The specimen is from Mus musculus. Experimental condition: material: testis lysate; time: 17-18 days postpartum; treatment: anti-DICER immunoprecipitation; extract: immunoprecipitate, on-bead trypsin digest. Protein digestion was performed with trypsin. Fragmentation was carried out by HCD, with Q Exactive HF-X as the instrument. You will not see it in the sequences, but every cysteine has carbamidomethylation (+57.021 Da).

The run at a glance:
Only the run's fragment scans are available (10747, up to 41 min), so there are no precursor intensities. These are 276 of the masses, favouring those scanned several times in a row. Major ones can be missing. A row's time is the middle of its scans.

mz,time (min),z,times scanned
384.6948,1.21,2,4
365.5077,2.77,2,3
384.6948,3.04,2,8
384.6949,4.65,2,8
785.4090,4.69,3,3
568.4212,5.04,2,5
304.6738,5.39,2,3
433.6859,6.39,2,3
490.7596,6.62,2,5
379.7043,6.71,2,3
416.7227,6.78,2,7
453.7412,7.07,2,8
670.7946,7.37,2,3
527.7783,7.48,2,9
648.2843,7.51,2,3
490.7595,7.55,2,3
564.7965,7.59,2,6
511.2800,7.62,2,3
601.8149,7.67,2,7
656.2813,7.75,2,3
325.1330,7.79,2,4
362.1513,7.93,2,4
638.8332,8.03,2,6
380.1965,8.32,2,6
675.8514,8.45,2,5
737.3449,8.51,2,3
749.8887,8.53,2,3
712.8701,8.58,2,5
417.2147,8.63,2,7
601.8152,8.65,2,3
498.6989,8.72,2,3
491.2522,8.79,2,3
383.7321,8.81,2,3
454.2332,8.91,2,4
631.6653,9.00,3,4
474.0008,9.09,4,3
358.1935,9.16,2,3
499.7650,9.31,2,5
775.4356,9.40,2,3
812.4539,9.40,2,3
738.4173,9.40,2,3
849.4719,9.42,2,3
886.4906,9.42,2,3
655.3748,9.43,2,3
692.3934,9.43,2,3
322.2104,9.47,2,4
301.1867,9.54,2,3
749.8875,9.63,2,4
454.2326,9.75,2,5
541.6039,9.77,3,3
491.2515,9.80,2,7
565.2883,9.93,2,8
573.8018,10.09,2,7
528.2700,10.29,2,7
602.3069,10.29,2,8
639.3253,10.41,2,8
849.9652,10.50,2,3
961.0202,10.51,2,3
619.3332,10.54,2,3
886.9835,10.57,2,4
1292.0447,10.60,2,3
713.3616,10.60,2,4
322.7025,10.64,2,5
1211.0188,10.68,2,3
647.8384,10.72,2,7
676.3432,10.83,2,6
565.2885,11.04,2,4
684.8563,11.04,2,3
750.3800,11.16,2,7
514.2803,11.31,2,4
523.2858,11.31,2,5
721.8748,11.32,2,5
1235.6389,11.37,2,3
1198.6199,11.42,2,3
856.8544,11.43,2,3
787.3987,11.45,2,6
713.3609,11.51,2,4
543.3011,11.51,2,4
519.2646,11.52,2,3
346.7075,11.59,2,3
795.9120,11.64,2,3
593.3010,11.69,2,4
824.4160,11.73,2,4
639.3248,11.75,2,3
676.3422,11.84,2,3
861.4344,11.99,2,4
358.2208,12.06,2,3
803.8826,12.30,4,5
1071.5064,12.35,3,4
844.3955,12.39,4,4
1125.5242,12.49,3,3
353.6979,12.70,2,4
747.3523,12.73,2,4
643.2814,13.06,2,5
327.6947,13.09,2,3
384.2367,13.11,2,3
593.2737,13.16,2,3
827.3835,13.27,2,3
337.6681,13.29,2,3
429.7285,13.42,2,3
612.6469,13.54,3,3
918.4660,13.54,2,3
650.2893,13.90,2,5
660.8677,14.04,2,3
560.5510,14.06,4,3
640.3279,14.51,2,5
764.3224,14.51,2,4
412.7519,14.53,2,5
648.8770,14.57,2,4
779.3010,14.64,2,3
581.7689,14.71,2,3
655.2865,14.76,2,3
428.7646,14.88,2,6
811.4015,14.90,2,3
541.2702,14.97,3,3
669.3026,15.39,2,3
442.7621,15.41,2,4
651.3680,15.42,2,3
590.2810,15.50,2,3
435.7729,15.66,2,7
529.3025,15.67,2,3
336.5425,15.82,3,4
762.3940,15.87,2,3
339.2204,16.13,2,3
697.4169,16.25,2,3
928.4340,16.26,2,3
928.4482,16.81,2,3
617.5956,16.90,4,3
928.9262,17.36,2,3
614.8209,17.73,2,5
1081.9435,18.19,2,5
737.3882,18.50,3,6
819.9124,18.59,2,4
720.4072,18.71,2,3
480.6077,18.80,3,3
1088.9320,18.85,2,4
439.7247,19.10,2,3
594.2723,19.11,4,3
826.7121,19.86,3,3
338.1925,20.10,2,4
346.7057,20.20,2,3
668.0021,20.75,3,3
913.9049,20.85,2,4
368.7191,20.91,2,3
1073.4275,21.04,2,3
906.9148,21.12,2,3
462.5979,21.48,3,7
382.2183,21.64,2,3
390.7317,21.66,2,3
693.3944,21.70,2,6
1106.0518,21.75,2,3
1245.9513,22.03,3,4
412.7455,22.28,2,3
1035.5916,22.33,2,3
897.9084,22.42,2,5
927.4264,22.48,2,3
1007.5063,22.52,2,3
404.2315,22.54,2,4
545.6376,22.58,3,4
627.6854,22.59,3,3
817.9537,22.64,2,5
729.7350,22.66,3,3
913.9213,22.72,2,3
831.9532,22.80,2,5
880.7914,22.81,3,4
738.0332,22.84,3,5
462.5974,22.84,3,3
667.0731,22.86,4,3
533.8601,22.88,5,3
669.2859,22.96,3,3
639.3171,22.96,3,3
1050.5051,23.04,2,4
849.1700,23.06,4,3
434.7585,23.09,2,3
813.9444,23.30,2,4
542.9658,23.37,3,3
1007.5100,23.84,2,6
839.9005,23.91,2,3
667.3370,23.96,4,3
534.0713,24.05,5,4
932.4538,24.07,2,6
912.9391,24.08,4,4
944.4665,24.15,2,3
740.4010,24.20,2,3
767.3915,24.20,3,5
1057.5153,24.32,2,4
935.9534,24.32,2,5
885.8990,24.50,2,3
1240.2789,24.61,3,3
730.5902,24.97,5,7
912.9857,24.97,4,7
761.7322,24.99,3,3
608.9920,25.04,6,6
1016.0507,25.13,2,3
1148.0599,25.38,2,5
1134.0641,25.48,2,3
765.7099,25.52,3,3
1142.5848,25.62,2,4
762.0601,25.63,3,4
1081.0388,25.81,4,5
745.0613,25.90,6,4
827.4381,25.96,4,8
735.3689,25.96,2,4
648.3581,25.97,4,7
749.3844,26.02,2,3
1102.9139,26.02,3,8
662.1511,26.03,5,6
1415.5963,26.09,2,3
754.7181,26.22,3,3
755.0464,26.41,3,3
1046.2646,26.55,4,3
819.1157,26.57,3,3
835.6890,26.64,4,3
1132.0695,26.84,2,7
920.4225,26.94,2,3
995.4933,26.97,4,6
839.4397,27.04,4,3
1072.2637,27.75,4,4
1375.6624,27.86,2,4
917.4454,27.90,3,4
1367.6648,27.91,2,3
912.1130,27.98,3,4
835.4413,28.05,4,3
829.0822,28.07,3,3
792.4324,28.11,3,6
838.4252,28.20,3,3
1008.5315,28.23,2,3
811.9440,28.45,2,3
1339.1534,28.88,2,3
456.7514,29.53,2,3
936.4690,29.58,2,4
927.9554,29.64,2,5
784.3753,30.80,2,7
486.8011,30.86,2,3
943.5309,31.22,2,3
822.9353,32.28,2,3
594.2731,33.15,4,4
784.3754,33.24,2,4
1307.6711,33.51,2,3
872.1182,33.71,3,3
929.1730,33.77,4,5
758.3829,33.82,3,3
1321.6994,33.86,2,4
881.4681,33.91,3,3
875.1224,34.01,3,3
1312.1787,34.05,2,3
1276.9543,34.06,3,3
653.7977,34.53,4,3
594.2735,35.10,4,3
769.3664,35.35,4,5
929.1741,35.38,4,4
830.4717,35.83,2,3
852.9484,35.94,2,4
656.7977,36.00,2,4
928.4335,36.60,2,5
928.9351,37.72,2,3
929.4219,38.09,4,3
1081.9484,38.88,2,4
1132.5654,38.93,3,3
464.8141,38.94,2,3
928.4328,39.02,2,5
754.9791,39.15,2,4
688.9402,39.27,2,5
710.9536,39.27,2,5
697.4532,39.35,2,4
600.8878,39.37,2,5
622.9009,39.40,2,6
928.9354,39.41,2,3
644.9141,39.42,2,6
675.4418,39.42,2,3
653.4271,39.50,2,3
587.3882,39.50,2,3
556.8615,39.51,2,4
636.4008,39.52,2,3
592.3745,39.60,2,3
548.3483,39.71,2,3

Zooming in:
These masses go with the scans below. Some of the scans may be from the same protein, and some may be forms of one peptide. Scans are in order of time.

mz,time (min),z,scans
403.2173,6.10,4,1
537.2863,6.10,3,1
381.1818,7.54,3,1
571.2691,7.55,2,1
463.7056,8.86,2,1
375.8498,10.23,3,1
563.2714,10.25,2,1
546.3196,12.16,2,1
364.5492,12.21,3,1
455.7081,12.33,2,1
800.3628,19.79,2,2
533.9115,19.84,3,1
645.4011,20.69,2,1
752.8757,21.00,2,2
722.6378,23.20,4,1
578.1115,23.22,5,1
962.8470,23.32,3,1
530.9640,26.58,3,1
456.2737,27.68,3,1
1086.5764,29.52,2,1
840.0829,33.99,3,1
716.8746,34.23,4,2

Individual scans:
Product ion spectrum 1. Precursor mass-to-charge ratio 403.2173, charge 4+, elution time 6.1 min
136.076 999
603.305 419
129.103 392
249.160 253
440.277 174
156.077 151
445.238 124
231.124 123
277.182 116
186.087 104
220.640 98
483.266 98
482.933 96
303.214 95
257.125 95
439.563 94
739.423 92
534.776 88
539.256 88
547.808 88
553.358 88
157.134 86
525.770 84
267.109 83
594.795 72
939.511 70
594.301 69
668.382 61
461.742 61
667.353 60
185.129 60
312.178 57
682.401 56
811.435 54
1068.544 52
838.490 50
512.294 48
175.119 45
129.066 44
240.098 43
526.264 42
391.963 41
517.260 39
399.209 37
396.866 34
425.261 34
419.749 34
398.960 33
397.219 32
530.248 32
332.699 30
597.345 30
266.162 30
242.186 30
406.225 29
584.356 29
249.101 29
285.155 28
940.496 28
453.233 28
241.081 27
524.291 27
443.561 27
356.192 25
Labelled peaks: 129.103 = y1-H2O, 136.076 = imm. Y, 220.640 = y3^2, 242.186 = internal IK, 249.160 = a2, 266.162 = internal KH, 267.109 = internal HE, 277.182 = y4^2, 303.214 = y2, 332.699 = y5-H2O^2, 397.219 = y6-H2O^2, 398.960 = p-NH3^4, 399.209 = p-NH3^4 13C, 406.225 = y6^2, 440.277 = y3, 445.238 = y10^3, 461.742 = y7-NH3^2, 482.933 = y11^3, 483.266 = y11^3 13C, 525.770 = y8-H2O^2, 526.264 = y8-NH3^2, 534.776 = y8^2, 553.358 = y4, 594.301 = y9-H2O^2, 594.795 = y9-NH3^2, 603.305 = y9^2, 667.353 = y10^2, 682.401 = y5, 939.511 = y7, 1068.544 = y8
Top candidate: YIKHEQEELHRK [99%]
Source protein: Endoribonuclease Dicer (Dicer1, Q8R418)

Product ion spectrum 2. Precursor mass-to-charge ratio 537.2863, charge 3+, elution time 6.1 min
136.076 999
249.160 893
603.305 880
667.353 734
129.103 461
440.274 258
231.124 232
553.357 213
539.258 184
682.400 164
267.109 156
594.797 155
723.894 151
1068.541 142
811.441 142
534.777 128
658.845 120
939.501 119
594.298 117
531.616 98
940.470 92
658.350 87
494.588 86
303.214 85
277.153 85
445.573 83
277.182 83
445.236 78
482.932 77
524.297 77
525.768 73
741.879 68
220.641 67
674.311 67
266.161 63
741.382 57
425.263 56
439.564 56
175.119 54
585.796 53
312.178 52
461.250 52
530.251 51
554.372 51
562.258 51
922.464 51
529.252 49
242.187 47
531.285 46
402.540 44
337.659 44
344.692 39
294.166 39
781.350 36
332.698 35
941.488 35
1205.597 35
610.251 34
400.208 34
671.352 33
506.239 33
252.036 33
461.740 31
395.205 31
The same neutral mass as scan 1, at another charge and at about the same time. Shared peaks include scan 1's y5, y7, y8, y8^2, y9^2, y10^2, y10^3 and y11^3.
Labelled peaks: 129.103 = y1-H2O, 136.076 = imm. Y, 220.641 = y3^2, 242.187 = internal IK, 249.160 = a2, 266.161 = internal KH, 267.109 = internal HE, 277.153 = b2, 277.182 = y4^2, 294.166 = internal HR, 303.214 = y2, 332.698 = y5-H2O^2, 395.205 = internal KHE, 400.208 = b6^2, 402.540 = y9^3, 440.274 = y3, 445.236 = y10^3, 445.573 = y10^3 13C, 461.250 = y7-H2O^2, 461.740 = y7-NH3^2, 482.932 = y11^3, 524.297 = b4-H2O, 525.768 = y8-H2O^2, 529.252 = b8^2, 531.285 = p-H2O^3, 531.616 = p-NH3^3, 534.777 = y8^2, 553.357 = y4, 585.796 = b9^2, 594.298 = y9-H2O^2, 594.797 = y9-NH3^2, 603.305 = y9^2, 658.350 = y10-H2O^2, 658.845 = y10-NH3^2, 667.353 = y10^2, 671.352 = b5, 682.400 = y5, 723.894 = y11^2, 811.441 = y6, 939.501 = y7, 1068.541 = y8, 1205.597 = y9
Top candidate: YIKHEQEELHRK [99%]
Source protein: Endoribonuclease Dicer (Dicer1, Q8R418)

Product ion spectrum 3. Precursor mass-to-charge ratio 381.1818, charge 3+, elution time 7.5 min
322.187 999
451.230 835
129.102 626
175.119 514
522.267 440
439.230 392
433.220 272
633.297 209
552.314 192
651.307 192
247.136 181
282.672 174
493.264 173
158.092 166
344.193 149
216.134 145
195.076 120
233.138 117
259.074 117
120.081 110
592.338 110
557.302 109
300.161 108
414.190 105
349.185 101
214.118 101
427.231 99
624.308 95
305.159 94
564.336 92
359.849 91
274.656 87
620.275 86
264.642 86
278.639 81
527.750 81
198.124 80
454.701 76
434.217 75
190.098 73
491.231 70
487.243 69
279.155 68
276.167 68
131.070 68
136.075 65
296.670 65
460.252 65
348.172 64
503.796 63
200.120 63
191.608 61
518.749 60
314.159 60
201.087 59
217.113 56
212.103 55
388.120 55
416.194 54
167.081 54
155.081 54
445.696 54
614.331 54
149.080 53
Labelled peaks: 120.081 = imm. F, 158.092 = y1-NH3, 175.119 = y1, 198.124 = b2-H2O, 201.087 = internal EA, 216.134 = b2, 217.113 = y3-H2O^2, 305.159 = y2-NH3, 322.187 = y2, 344.193 = b3, 359.849 = p-CH4SO^3, 427.231 = b4-CH4SO, 433.220 = y3-H2O, 451.230 = y3, 454.701 = y7-H2O^2, 491.231 = b4, 518.749 = y8-H2O^2, 522.267 = y4, 527.750 = y8^2, 620.275 = b5, 633.297 = y5-H2O, 651.307 = y5
Top candidate: SKQM[+15.9949]EAEFR [99%]
Source protein: Endoribonuclease Dicer (Dicer1, Q8R418)

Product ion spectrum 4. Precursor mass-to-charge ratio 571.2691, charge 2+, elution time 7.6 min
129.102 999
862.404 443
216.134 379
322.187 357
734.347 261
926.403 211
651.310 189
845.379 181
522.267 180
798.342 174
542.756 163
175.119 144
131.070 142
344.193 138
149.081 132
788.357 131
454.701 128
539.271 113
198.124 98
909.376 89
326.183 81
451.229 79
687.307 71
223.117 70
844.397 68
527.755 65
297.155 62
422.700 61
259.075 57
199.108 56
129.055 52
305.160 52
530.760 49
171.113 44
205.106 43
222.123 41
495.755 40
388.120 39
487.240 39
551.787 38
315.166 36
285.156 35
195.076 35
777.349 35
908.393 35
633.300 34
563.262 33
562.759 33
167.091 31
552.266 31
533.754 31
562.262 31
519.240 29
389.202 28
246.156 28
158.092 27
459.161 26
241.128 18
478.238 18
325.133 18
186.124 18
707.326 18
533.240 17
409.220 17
The same neutral mass as scan 3, in a different charge state and at about the same time. Shared peaks include that scan's b2, b3, y1, y2, y3, y4, y5 and y8^2.
Labelled peaks: 158.092 = y1-NH3, 175.119 = y1, 198.124 = b2-H2O, 199.108 = b2-NH3, 216.134 = b2, 305.160 = y2-NH3, 322.187 = y2, 326.183 = b3-H2O, 344.193 = b3, 451.229 = y3, 454.701 = y7-H2O^2, 495.755 = y8-CH4SO^2, 519.240 = y8-NH3^2, 522.267 = y4, 527.755 = y8^2, 533.240 = internal KQM[+15.9949]E, 539.271 = p-CH4SO^2, 562.262 = p-H2O^2, 562.759 = p-NH3^2, 563.262 = p-NH3^2 13C, 633.300 = y5-H2O, 651.310 = y5, 734.347 = y6-CH4SO, 798.342 = y6, 862.404 = y7-CH4SO, 908.393 = y7-H2O, 909.376 = y7-NH3, 926.403 = y7
Top candidate: SKQM[+15.9949]EAEFR [99%]
Source protein: Endoribonuclease Dicer (Dicer1, Q8R418)

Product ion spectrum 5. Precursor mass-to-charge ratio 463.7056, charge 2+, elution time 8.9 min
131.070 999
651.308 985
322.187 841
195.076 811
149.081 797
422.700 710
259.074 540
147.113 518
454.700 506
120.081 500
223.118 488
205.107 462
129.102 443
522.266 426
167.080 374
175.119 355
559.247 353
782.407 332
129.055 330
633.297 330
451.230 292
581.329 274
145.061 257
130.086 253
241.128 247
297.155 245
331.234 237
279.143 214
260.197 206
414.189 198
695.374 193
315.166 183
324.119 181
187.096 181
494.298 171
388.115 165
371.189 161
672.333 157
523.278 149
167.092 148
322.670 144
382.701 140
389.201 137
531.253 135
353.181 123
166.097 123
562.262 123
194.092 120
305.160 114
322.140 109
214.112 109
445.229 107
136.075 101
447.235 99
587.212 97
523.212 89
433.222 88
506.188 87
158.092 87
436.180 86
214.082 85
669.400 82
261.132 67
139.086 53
Compared with scan 3, the neutral mass is about 215.13 Da lighter. The peaks in common include scan 3's y1, y2, y3, y4 and y5.
Labelled peaks: 120.081 = imm. F, 158.092 = y1-NH3, 175.119 = y1, 259.074 = b2-NH3, 305.160 = y2-NH3, 322.187 = y2, 388.115 = b3-NH3, 433.222 = y3-H2O, 451.230 = y3, 454.700 = p-H2O^2, 522.266 = y4, 587.212 = b5-H2O, 633.297 = y5-H2O, 651.308 = y5
Top candidate: QM[+15.9949]EAEFR [99%]
Source protein: Endoribonuclease Dicer (Dicer1, Q8R418)
Likely co-fragmented peptide: GSSNSYAIK (2+, m/z 463.73): 145.061 = b2, 147.113 = y1, 260.197 = y2, 331.234 = y3, 494.298 = y4, 581.329 = y5, 695.374 = y6, 782.407 = y7

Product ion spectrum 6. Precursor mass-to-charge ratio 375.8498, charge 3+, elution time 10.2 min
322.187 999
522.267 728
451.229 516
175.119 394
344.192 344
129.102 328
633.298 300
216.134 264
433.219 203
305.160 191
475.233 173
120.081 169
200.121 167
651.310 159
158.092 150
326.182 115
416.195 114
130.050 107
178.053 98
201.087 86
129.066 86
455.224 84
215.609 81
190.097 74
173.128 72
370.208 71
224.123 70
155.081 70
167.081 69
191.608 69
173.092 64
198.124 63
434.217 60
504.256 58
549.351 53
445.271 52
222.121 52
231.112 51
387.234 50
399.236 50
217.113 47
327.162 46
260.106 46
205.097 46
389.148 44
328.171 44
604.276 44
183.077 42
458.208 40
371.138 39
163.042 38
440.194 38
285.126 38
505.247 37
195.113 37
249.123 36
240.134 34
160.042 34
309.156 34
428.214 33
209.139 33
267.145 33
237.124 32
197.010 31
Against scan 3, the neutral mass is about 16.00 Da lighter. Shared peaks include that scan's b2, b3, y1, y2, y3, y4 and y5. Shifted by that mass: scan 3's b4 to 475.233, b5 to 604.276.
Labelled peaks: 120.081 = imm. F, 158.092 = y1-NH3, 173.092 = internal EA-CO, 175.119 = y1, 183.077 = internal EA-H2O, 198.124 = b2-H2O, 201.087 = internal EA, 216.134 = b2, 217.113 = y3-H2O^2, 260.106 = internal QM, 305.160 = y2-NH3, 322.187 = y2, 326.182 = b3-H2O, 327.162 = b3-NH3, 344.192 = b3, 371.138 = internal QME-H2O, 389.148 = internal QME, 433.219 = y3-H2O, 451.229 = y3, 458.208 = b4-NH3, 475.233 = b4, 504.256 = y4-H2O, 522.267 = y4, 604.276 = b5, 633.298 = y5-H2O, 651.310 = y5
Top candidate: SKQMEAEFR [98%]
Source protein: Endoribonuclease Dicer (Dicer1, Q8R418)

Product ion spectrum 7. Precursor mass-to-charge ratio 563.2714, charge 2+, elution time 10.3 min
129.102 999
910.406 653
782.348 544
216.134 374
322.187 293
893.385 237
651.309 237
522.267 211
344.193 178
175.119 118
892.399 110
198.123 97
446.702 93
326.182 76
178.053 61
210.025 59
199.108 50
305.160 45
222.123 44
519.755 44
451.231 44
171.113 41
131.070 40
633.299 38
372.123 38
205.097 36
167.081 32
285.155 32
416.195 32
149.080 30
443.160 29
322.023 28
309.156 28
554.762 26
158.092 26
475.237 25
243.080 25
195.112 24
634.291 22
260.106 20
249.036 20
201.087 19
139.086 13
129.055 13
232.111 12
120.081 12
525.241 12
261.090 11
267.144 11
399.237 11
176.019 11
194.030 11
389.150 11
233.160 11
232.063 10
Same neutral mass as scan 6, at another charge and at about the same time. The peaks in common include that scan's b2, b3, b4, y1, y2, y3, y4 and y5.
Labelled peaks: 120.081 = imm. F, 158.092 = y1-NH3, 175.119 = y1, 198.123 = b2-H2O, 199.108 = b2-NH3, 201.087 = internal EA, 216.134 = b2, 232.111 = internal QM-CO, 243.080 = internal ME-H2O, 260.106 = internal QM, 261.090 = internal ME, 305.160 = y2-NH3, 322.187 = y2, 326.182 = b3-H2O, 344.193 = b3, 389.150 = internal QME, 446.702 = y7-H2O^2, 451.231 = y3, 475.237 = b4, 519.755 = y8^2, 522.267 = y4, 554.762 = p-NH3^2, 633.299 = y5-H2O, 651.309 = y5, 782.348 = y6, 892.399 = y7-H2O, 893.385 = y7-NH3, 910.406 = y7
Top candidate: SKQMEAEFR [99%]
Source protein: Endoribonuclease Dicer (Dicer1, Q8R418)

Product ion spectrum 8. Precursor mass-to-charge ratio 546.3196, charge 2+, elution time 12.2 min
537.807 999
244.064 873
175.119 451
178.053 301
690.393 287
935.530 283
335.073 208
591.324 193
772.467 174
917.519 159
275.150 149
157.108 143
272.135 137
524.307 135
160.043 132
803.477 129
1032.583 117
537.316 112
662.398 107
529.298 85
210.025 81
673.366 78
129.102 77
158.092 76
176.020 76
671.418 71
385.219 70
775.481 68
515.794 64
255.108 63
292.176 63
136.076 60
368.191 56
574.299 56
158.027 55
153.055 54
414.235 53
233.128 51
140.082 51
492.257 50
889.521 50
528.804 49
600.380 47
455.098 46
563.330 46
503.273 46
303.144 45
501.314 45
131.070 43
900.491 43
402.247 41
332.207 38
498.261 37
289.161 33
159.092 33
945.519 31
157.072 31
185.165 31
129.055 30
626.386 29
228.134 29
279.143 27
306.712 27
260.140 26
Labelled peaks: 136.076 = imm. Y, 157.108 = y1-H2O, 158.092 = y1-NH3, 175.119 = y1, 228.134 = internal LN, 272.135 = y2-NH3, 289.161 = y2, 292.176 = a2, 303.144 = b2-NH3, 385.219 = y3-NH3, 402.247 = y3, 492.257 = b4, 501.314 = y4, 537.316 = p-H2O^2, 537.807 = p-NH3^2, 563.330 = a5, 574.299 = b5-NH3, 591.324 = b5, 600.380 = y5, 662.398 = a6, 671.418 = y6, 673.366 = b6-NH3, 690.393 = b6, 772.467 = y7, 775.481 = a7, 803.477 = b7, 889.521 = a8, 900.491 = b8-NH3, 917.519 = b8, 935.530 = y8
Top candidate: RYTAVVLNR [99%]
Source protein: Endoribonuclease Dicer (Dicer1, Q8R418)

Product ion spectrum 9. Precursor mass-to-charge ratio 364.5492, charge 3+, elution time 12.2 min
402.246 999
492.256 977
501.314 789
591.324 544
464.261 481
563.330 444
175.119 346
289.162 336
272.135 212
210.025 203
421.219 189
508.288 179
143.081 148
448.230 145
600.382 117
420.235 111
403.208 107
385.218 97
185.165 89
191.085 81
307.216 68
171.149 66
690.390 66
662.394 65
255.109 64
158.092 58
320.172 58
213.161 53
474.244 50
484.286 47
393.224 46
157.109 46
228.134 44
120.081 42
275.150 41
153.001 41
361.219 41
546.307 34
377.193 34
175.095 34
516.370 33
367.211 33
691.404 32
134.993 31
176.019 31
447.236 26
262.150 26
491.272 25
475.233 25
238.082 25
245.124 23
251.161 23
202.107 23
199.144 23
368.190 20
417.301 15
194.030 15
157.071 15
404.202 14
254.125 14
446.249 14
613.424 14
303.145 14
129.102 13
Same neutral mass as scan 8, in a different charge state and at about the same time. Shared peaks include scan 8's b4, b5, b6, y1, y2, y3, y4 and y5.
Labelled peaks: 157.109 = y1-H2O, 158.092 = y1-NH3, 171.149 = internal VV-CO, 175.119 = y1, 185.165 = internal VL-CO, 199.144 = internal VV, 202.107 = b3-H2O^2, 213.161 = internal VL, 228.134 = internal LN, 251.161 = y4^2, 272.135 = y2-NH3, 289.162 = y2, 303.145 = b2-NH3, 320.172 = b2, 385.218 = y3-NH3, 393.224 = a3, 402.246 = y3, 403.208 = b3-H2O, 421.219 = b3, 464.261 = a4, 474.244 = b4-H2O, 475.233 = b4-NH3, 484.286 = y4-NH3, 492.256 = b4, 501.314 = y4, 563.330 = a5, 591.324 = b5, 600.382 = y5, 662.394 = a6, 690.390 = b6
Top candidate: RYTAVVLNR [99%]
Source protein: Endoribonuclease Dicer (Dicer1, Q8R418)

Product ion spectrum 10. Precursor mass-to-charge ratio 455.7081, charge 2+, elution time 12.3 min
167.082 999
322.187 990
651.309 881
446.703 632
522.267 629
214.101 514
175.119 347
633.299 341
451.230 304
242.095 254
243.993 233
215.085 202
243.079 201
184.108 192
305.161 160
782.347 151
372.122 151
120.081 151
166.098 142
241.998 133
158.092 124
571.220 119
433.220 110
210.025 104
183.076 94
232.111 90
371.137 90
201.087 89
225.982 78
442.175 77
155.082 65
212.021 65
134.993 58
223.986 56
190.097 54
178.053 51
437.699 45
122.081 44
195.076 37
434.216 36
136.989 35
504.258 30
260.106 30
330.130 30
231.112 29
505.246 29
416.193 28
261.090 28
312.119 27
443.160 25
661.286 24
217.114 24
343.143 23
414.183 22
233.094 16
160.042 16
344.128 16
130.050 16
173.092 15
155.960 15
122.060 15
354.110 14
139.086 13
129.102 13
Compared with scan 5, the neutral mass is about 16.00 Da lighter. Shared peaks include that scan's y1, y2, y3, y4 and y5.
Labelled peaks: 120.081 = imm. F, 158.092 = y1-NH3, 173.092 = internal EA-CO, 175.119 = y1, 183.076 = internal EA-H2O, 201.087 = internal EA, 232.111 = a2, 233.094 = internal ME-CO, 242.095 = b2-H2O, 243.079 = b2-NH3, 260.106 = b2, 261.090 = internal ME, 305.161 = y2-NH3, 312.119 = internal EAE-H2O, 322.187 = y2, 330.130 = internal EAE, 371.137 = b3-H2O, 372.122 = b3-NH3, 433.220 = y3-H2O, 442.175 = b4-H2O, 443.160 = b4-NH3, 446.703 = p-H2O^2, 451.230 = y3, 504.258 = y4-H2O, 522.267 = y4, 571.220 = b5-H2O, 633.299 = y5-H2O, 651.309 = y5, 782.347 = y6
Top candidate: QMEAEFR [99%]
Source protein: Endoribonuclease Dicer (Dicer1, Q8R418)

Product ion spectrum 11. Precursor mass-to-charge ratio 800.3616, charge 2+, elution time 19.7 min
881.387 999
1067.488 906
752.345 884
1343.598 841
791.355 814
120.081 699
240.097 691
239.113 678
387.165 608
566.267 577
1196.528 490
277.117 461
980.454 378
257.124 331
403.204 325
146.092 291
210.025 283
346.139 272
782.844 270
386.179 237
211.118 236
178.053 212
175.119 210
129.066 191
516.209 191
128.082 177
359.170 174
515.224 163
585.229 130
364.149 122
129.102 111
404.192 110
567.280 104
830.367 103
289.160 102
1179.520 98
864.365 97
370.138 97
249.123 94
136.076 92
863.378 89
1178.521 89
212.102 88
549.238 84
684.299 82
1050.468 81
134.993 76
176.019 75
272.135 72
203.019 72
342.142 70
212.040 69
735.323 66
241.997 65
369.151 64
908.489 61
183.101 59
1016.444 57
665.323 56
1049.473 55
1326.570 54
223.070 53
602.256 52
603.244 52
Labelled peaks: 120.081 = imm. F, 136.076 = imm. Y, 175.119 = y1, 239.113 = b2-H2O, 240.097 = b2-NH3, 249.123 = internal FE-CO, 257.124 = b2, 272.135 = y2-NH3, 277.117 = internal FE, 289.160 = y2, 346.139 = internal FES-H2O, 364.149 = internal FES, 386.179 = b3-H2O, 387.165 = b3-NH3, 403.204 = y3, 404.192 = b3, 515.224 = b4-H2O, 516.209 = b4-NH3, 549.238 = y4-NH3, 566.267 = y4, 602.256 = b5-H2O, 603.244 = b5-NH3, 735.323 = y5-NH3, 752.345 = y5, 791.355 = p-H2O^2, 830.367 = b7-H2O, 863.378 = y6-H2O, 864.365 = y6-NH3, 881.387 = y6, 980.454 = y7, 1016.444 = b8-H2O, 1049.473 = y8-H2O, 1050.468 = y8-NH3, 1067.488 = y8, 1178.521 = y9-H2O, 1179.520 = y9-H2O 13C, 1196.528 = y9, 1326.570 = y10-NH3, 1343.598 = y10
Top candidate: QQFESVEWYNNR [99%]
Source protein: Endoribonuclease Dicer (Dicer1, Q8R418)

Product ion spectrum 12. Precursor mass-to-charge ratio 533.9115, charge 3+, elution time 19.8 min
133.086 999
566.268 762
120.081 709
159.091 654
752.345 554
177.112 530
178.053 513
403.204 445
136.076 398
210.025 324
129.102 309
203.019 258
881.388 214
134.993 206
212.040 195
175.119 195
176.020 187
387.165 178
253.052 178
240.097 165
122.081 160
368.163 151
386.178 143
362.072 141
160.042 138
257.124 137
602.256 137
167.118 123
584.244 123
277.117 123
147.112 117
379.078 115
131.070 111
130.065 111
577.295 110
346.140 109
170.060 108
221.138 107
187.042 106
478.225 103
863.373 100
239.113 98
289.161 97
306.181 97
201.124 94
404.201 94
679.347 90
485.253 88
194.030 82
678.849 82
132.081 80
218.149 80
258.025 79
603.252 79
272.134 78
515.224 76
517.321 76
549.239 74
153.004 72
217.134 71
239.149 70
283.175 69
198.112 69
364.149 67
The same neutral mass as scan 11, in a different charge state and at about the same time. The peaks in common include scan 11's b2, y1, y2, y3, y4, y5 and y6.
Labelled peaks: 120.081 = imm. F, 136.076 = imm. Y, 159.091 = imm. W, 175.119 = y1, 239.113 = b2-H2O, 240.097 = b2-NH3, 257.124 = b2, 272.134 = y2-NH3, 277.117 = internal FE, 289.161 = y2, 346.140 = internal FES-H2O, 364.149 = internal FES, 368.163 = y5-NH3^2, 386.178 = b3-H2O, 387.165 = b3-NH3, 403.204 = y3, 515.224 = b4-H2O, 549.239 = y4-NH3, 566.268 = y4, 602.256 = b5-H2O, 752.345 = y5, 863.373 = y6-H2O, 881.388 = y6
Top candidate: QQFESVEWYNNR [99%]
Source protein: Endoribonuclease Dicer (Dicer1, Q8R418)

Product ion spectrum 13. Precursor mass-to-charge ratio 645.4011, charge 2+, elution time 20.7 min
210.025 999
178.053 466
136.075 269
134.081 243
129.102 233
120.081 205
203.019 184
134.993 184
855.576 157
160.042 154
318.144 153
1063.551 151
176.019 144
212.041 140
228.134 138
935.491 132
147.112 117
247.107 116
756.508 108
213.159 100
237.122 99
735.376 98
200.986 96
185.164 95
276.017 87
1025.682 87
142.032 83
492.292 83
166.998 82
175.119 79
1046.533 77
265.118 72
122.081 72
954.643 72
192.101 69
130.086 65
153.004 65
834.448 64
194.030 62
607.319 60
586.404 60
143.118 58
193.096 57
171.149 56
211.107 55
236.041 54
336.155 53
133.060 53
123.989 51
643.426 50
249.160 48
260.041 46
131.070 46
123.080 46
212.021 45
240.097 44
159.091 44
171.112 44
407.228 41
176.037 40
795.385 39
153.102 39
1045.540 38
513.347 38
Labelled peaks: 129.102 = y1-H2O, 130.086 = y1-NH3, 136.075 = imm. Y, 147.112 = y1, 237.122 = a2, 247.107 = b2-H2O, 265.118 = b2, 318.144 = b3-H2O, 336.155 = b3, 513.347 = y9^2, 643.426 = y5, 756.508 = y6, 855.576 = y7, 954.643 = y8, 1025.682 = y9
Top candidate: YTAVVLNRLIK [99%]
Source protein: Endoribonuclease Dicer (Dicer1, Q8R418)

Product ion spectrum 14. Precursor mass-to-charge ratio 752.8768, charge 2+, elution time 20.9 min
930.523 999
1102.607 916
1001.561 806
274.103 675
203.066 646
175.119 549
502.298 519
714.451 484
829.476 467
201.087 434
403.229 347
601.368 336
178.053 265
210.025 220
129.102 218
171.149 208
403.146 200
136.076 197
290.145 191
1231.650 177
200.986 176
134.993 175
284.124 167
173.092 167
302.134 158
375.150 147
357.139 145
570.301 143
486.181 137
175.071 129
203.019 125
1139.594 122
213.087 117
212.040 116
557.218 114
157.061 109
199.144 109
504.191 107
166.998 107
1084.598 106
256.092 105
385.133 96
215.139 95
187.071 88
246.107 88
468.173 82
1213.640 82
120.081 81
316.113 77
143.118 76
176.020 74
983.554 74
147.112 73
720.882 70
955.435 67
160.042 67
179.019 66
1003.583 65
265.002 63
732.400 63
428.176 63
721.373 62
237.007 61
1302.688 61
Labelled peaks: 171.149 = internal VV-CO, 173.092 = internal TA, 175.071 = a2, 175.119 = y1, 187.071 = internal DA, 199.144 = internal VV, 201.087 = internal AE, 203.066 = b2, 246.107 = a3, 256.092 = b3-H2O, 274.103 = b3, 284.124 = internal AET-H2O, 290.145 = y2, 302.134 = internal AET, 316.113 = internal DAE, 375.150 = a4, 385.133 = b4-H2O, 403.146 = b4, 403.229 = y3, 486.181 = b5-H2O, 502.298 = y4, 504.191 = b5, 557.218 = b6-H2O, 601.368 = y5, 714.451 = y6, 829.476 = y7, 930.523 = y8, 983.554 = y9-H2O, 1001.561 = y9, 1084.598 = y10-H2O, 1102.607 = y10, 1213.640 = y11-H2O, 1231.650 = y11, 1302.688 = y12
Top candidate: SDAETATDLVVLDR [99%]
Source protein: Endoribonuclease Dicer (Dicer1, Q8R418)

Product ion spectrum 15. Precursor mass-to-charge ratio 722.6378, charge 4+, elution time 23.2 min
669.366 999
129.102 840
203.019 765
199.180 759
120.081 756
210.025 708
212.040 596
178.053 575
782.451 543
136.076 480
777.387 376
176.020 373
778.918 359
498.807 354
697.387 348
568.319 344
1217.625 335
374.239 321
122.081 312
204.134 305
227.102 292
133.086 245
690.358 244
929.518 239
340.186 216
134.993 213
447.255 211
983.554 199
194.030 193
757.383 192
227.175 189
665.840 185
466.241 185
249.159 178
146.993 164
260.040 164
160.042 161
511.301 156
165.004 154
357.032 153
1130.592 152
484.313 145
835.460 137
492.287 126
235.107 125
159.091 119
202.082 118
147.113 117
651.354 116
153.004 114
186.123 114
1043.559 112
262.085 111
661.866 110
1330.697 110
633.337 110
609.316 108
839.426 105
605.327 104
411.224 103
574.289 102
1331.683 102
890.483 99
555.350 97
Labelled peaks: 120.081 = imm. F, 129.102 = y1-H2O, 136.076 = imm. Y, 147.113 = y1, 186.123 = y2-H2O, 199.180 = a2, 202.082 = internal SN, 204.134 = y2, 227.102 = internal PE, 227.175 = b2, 235.107 = internal AY, 340.186 = internal PEL, 374.239 = y4, 411.224 = internal PELA, 484.313 = b4, 511.301 = y5, 555.350 = b5, 568.319 = y6, 574.289 = internal PELAY, 605.327 = b11^2, 609.316 = y12^2, 651.354 = y7-H2O, 661.866 = b12^2, 669.366 = y7, 697.387 = b13^2, 778.918 = b14^2, 782.451 = y8, 835.460 = b15^2, 929.518 = y9, 983.554 = b9, 1043.559 = y10, 1130.592 = y11, 1217.625 = y12
Top candidate: LIKEAGKQDPELAYISSNFITGHGIGK at M+1 [99%]
Source protein: Endoribonuclease Dicer (Dicer1, Q8R418)

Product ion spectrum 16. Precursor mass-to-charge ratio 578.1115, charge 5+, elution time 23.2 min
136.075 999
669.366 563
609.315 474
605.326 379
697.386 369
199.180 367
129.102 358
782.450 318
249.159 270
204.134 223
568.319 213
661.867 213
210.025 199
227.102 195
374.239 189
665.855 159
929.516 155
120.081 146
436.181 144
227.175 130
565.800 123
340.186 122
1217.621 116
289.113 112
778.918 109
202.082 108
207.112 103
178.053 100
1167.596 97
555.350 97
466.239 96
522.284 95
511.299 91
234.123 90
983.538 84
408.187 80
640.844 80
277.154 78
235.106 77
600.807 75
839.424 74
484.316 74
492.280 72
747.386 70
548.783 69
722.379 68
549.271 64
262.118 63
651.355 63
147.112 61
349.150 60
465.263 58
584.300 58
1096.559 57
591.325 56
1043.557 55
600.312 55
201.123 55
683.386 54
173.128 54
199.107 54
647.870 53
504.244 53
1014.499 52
Labelled peaks: 120.081 = imm. F, 129.102 = y1-H2O, 136.075 = imm. Y, 147.112 = y1, 173.128 = internal IS-CO, 199.107 = internal PE-CO, 199.180 = a2, 201.123 = internal IS, 202.082 = internal SN, 204.134 = y2, 207.112 = internal AY-CO, 227.102 = internal PE, 227.175 = b2, 234.123 = internal NF-CO, 235.106 = internal AY, 249.159 = internal YI-CO, 262.118 = internal NF, 277.154 = internal YI, 289.113 = internal SSN, 340.186 = internal PEL, 349.150 = internal SNF, 374.239 = y4, 436.181 = internal SSNF, 465.263 = y9^2, 484.316 = b4, 492.280 = b9^2, 511.299 = y5, 522.284 = y10^2, 555.350 = b5, 565.800 = y11^2, 568.319 = y6, 600.312 = y12-H2O^2, 600.807 = y12-NH3^2, 605.326 = b11^2, 609.315 = y12^2, 651.355 = y7-H2O, 661.867 = b12^2, 665.855 = y13^2, 669.366 = y7, 697.386 = b13^2, 747.386 = y14^2, 778.918 = b14^2, 782.450 = y8, 929.516 = y9, 1043.557 = y10, 1217.621 = y12
Top candidate: LIKEAGKQDPELAYISSNFITGHGIGK [99%]
Source protein: Endoribonuclease Dicer (Dicer1, Q8R418)

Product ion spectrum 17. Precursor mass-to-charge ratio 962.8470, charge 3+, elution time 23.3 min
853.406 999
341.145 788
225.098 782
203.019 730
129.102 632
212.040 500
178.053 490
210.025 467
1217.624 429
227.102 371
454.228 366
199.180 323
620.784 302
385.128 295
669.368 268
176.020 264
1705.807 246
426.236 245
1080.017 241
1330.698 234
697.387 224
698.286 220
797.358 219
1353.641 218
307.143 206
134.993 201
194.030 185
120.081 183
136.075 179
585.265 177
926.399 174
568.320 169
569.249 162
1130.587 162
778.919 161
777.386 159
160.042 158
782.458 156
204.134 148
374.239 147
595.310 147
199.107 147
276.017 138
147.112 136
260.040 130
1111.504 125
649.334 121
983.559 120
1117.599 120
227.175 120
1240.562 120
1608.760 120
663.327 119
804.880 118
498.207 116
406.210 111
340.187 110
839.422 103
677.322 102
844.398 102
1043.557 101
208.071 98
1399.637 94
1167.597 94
Same neutral mass as scan 16, in a different charge state and at about the same time. The peaks in common include that scan's y1, y2, y4, y6, y7, y8, y10 and y12.
Labelled peaks: 120.081 = imm. F, 129.102 = y1-H2O, 136.075 = imm. Y, 147.112 = y1, 199.180 = a2, 204.134 = y2, 227.175 = b2, 340.187 = internal PEL, 341.145 = internal QDP, 374.239 = y4, 568.320 = y6, 669.368 = y7, 697.387 = b13^2, 778.919 = b14^2, 782.458 = y8, 983.559 = b9, 1043.557 = y10, 1130.587 = y11, 1217.624 = y12, 1330.698 = y13
Top candidate: LIKEAGKQDPELAYISSNFITGHGIGK [99%]
Source protein: Endoribonuclease Dicer (Dicer1, Q8R418)

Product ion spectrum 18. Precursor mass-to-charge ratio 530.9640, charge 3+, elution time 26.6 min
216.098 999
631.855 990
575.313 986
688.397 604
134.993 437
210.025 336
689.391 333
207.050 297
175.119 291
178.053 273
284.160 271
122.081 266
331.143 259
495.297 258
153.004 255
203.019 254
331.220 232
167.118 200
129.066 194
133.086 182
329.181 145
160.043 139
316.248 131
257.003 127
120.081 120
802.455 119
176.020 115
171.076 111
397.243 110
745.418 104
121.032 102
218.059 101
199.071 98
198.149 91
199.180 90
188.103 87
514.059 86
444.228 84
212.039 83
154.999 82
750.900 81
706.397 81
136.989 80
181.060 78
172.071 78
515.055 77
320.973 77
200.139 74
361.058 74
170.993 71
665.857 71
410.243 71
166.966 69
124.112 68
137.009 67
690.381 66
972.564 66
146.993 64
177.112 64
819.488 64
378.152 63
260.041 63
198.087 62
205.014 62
Labelled peaks: 120.081 = imm. F, 175.119 = y1, 188.103 = a2, 198.087 = b2-H2O, 199.071 = b2-NH3, 216.098 = b2, 218.059 = internal CG, 329.181 = b3, 331.143 = internal LCG, 331.220 = y2, 410.243 = y6^2, 444.228 = internal ILCG, 495.297 = y8^2, 575.313 = y9^2, 631.855 = y10^2, 688.397 = y11^2, 706.397 = y5, 745.418 = y12^2, 802.455 = y6-NH3, 819.488 = y6, 972.564 = y8-NH3
Top candidate: TNILCGIIFVERR [99%]
Source protein: Endoribonuclease Dicer (Dicer1, Q8R418)

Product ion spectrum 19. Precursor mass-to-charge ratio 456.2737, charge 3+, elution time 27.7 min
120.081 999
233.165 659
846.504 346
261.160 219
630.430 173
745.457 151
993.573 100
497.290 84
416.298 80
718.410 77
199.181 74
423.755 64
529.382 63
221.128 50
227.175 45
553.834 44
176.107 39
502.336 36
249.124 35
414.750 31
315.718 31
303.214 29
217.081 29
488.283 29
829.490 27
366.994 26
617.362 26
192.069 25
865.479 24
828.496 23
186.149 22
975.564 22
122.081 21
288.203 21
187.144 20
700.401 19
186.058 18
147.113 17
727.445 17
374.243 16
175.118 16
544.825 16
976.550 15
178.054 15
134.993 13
Labelled peaks: 120.081 = imm. F, 147.113 = y1, 199.181 = internal LL-CO, 217.081 = internal TD, 221.128 = internal FT-CO, 227.175 = internal LL, 233.165 = a2, 249.124 = internal FT, 261.160 = b2, 303.214 = y2, 315.718 = y5^2, 374.243 = b3, 414.750 = y7-H2O^2, 416.298 = y3, 423.755 = y7^2, 488.283 = y8-H2O^2, 497.290 = y8^2, 529.382 = y4, 544.825 = y9-H2O^2, 553.834 = y9^2, 630.430 = y5, 727.445 = y6-H2O, 745.457 = y6, 828.496 = y7-H2O, 846.504 = y7, 975.564 = y8-H2O, 976.550 = y8-NH3, 993.573 = y8
Top candidate: FLLFTDTLLRK [99%]
Source protein: Endoribonuclease Dicer (Dicer1, Q8R418)

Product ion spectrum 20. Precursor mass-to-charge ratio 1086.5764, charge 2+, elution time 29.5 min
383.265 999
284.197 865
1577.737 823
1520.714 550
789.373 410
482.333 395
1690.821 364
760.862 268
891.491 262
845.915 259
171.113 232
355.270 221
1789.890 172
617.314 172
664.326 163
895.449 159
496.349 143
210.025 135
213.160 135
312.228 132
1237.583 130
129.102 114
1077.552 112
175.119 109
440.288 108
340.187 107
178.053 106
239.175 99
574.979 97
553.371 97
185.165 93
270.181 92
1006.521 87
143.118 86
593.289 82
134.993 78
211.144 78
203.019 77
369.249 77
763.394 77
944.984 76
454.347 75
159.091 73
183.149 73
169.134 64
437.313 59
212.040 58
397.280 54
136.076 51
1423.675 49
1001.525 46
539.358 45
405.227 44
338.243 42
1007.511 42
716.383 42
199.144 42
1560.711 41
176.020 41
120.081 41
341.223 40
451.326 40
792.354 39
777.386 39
Labelled peaks: 143.118 = a2, 159.091 = imm. W, 171.113 = b2, 175.119 = y1, 185.165 = internal VL-CO, 199.144 = internal VV, 213.160 = internal VL, 270.181 = internal VLG, 284.197 = b3, 312.228 = internal VLV, 355.270 = a4, 369.249 = internal VVLG, 383.265 = b4, 405.227 = y3, 482.333 = b5, 593.289 = y5, 664.326 = y6, 760.862 = y13^2, 763.394 = y7, 789.373 = y14^2, 845.915 = y15^2, 891.491 = y8, 895.449 = y16^2, 944.984 = y17^2, 1001.525 = y18^2, 1006.521 = y9, 1077.552 = y10, 1237.583 = y11, 1423.675 = y12, 1520.714 = y13, 1560.711 = y14-NH3, 1577.737 = y14, 1690.821 = y15, 1789.890 = y16
Top candidate: AVLVVLGPWCADKVAGMMVR [99%]
Source protein: Endoribonuclease Dicer (Dicer1, Q8R418)

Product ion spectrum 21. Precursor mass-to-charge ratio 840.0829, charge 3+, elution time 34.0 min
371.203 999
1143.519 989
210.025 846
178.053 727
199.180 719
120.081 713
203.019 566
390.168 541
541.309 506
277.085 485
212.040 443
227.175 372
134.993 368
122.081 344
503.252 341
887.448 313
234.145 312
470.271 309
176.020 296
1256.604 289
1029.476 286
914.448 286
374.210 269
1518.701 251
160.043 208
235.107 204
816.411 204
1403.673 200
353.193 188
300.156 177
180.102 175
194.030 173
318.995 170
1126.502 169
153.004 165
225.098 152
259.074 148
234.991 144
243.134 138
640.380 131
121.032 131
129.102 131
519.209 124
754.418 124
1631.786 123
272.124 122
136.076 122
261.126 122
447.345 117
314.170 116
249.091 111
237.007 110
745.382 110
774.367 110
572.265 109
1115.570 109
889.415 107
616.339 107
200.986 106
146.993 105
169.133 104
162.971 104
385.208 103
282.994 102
Labelled peaks: 120.081 = imm. F, 129.102 = y1-H2O, 199.180 = a2, 225.098 = internal HS, 227.175 = b2, 234.145 = y2, 243.134 = internal EL, 249.091 = internal M[+15.9949]E-CO, 259.074 = internal M[+15.9949]E-H2O, 261.126 = internal LM[+15.9949], 272.124 = internal EAA, 277.085 = internal M[+15.9949]E, 300.156 = internal ALD, 314.170 = internal LEA, 353.193 = y3-H2O, 371.203 = y3, 374.210 = b3, 385.208 = internal LEAA, 390.168 = internal LM[+15.9949]E, 470.271 = y4, 503.252 = b4, 519.209 = internal M[+15.9949]ELE, 541.309 = y5, 572.265 = y10^2, 616.339 = b5, 640.380 = y6, 745.382 = b6, 754.418 = y7, 816.411 = b7, 887.448 = b8, 914.448 = y8, 1029.476 = y9, 1115.570 = b10, 1126.502 = y10-NH3, 1143.519 = y10, 1256.604 = y11, 1403.673 = y12, 1518.701 = y13, 1631.786 = y14
Top candidate: LLM[+15.9949]ELEAALDFINDCNVAVHSK [99%]
Source protein: Endoribonuclease Dicer (Dicer1, Q8R418)

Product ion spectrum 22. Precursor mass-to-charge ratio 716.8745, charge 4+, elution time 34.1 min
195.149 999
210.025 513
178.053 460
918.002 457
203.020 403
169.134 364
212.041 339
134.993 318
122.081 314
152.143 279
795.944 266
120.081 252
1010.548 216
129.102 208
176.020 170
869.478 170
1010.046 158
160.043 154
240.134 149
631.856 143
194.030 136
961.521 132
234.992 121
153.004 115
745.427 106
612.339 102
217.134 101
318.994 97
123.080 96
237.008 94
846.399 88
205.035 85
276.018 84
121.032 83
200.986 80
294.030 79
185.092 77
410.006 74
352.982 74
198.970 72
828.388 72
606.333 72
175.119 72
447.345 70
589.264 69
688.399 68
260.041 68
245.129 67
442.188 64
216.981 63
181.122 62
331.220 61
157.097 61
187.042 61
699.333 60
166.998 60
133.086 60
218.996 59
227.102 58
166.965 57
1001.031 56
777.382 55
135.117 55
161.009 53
Relative to scan 18, the neutral mass is about 1273.60 Da heavier. Recurring here: scan 18's y1, y2, y10^2, y11^2 and y12^2.
Labelled peaks: 120.081 = imm. F, 175.119 = y1, 240.134 = b2-H2O, 331.220 = y2, 589.264 = internal PETNF, 612.339 = y15^3, 631.856 = y10^2, 688.399 = y11^2, 699.333 = b6, 745.427 = y12^2, 795.944 = y13^2, 828.388 = b7-H2O, 846.399 = b7, 869.478 = y14^2, 918.002 = y15^2, 961.521 = y16^2, 1010.046 = y17^2, 1010.548 = y17^2 13C
Top candidate: EKPETNFPSPFTNILCGIIFVERR [90%]
Source protein: Endoribonuclease Dicer (Dicer1, Q8R418)

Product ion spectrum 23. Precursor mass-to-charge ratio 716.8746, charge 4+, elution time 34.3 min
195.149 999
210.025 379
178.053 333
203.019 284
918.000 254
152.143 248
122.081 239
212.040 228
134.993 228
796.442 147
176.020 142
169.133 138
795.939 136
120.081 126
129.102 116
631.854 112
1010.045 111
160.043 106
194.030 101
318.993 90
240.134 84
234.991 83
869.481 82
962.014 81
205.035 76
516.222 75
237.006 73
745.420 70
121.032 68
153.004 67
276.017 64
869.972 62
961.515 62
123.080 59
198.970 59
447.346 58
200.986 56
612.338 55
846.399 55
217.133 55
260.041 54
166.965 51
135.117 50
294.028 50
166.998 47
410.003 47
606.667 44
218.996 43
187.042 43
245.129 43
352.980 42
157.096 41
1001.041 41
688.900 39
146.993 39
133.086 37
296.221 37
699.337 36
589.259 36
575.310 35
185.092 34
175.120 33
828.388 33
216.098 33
Same precursor as scan 22 and at about the same time. The peaks in common include that scan's y10^2, y12^2, y13^2, y14^2, y15^2, y15^3, y16^2 and y17^2.
Labelled peaks: 120.081 = imm. F, 175.120 = y1, 240.134 = b2-H2O, 575.310 = y9^2, 612.338 = y15^3, 631.854 = y10^2, 699.337 = b6, 745.420 = y12^2, 795.939 = y13^2, 796.442 = y13^2 13C, 828.388 = b7-H2O, 846.399 = b7, 869.481 = y14^2, 918.000 = y15^2, 961.515 = y16^2, 962.014 = y16^2 13C, 1001.041 = y17-H2O^2, 1010.045 = y17^2
Top candidate: EKPETNFPSPFTNILCGIIFVERR [90%]
Source protein: Endoribonuclease Dicer (Dicer1, Q8R418)

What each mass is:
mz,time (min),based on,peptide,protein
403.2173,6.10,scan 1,YIKHEQEELHRK,Dicer1
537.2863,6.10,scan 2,YIKHEQEELHRK,Dicer1
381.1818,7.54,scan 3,SKQM[+15.9949]EAEFR,Dicer1
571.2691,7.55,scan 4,SKQM[+15.9949]EAEFR,Dicer1
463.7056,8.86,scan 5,QM[+15.9949]EAEFR,Dicer1
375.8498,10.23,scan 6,SKQMEAEFR,Dicer1
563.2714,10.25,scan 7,SKQMEAEFR,Dicer1
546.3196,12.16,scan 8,RYTAVVLNR,Dicer1
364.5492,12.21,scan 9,RYTAVVLNR,Dicer1
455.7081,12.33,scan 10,QMEAEFR,Dicer1
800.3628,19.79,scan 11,QQFESVEWYNNR,Dicer1
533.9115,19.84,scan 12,QQFESVEWYNNR,Dicer1
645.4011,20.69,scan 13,YTAVVLNRLIK,Dicer1
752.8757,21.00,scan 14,SDAETATDLVVLDR,Dicer1
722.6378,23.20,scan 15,LIKEAGKQDPELAYISSNFITGHGIGK at M+1,Dicer1
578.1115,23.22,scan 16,LIKEAGKQDPELAYISSNFITGHGIGK,Dicer1
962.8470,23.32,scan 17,LIKEAGKQDPELAYISSNFITGHGIGK,Dicer1
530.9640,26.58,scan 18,TNILCGIIFVERR,Dicer1
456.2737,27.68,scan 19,FLLFTDTLLRK,Dicer1
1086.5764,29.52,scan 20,AVLVVLGPWCADKVAGMMVR,Dicer1
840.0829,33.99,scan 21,LLM[+15.9949]ELEAALDFINDCNVAVHSK,Dicer1
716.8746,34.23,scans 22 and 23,EKPETNFPSPFTNILCGIIFVERR,Dicer1

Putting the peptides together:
- Scans 1, 2, 3, 4, 5, 6, 7, 8, 9, 10, 11, 12, 13, 14, 15, 16, 17, 18, 19, 20, 21, 22 and 23: 13 peptides of Endoribonuclease Dicer (Dicer1, Q8R418). These scans cover residues 232-245, 270-291, 308-327, 332-354, 393-404, 428-486 and 491-499 of its 1916 residues.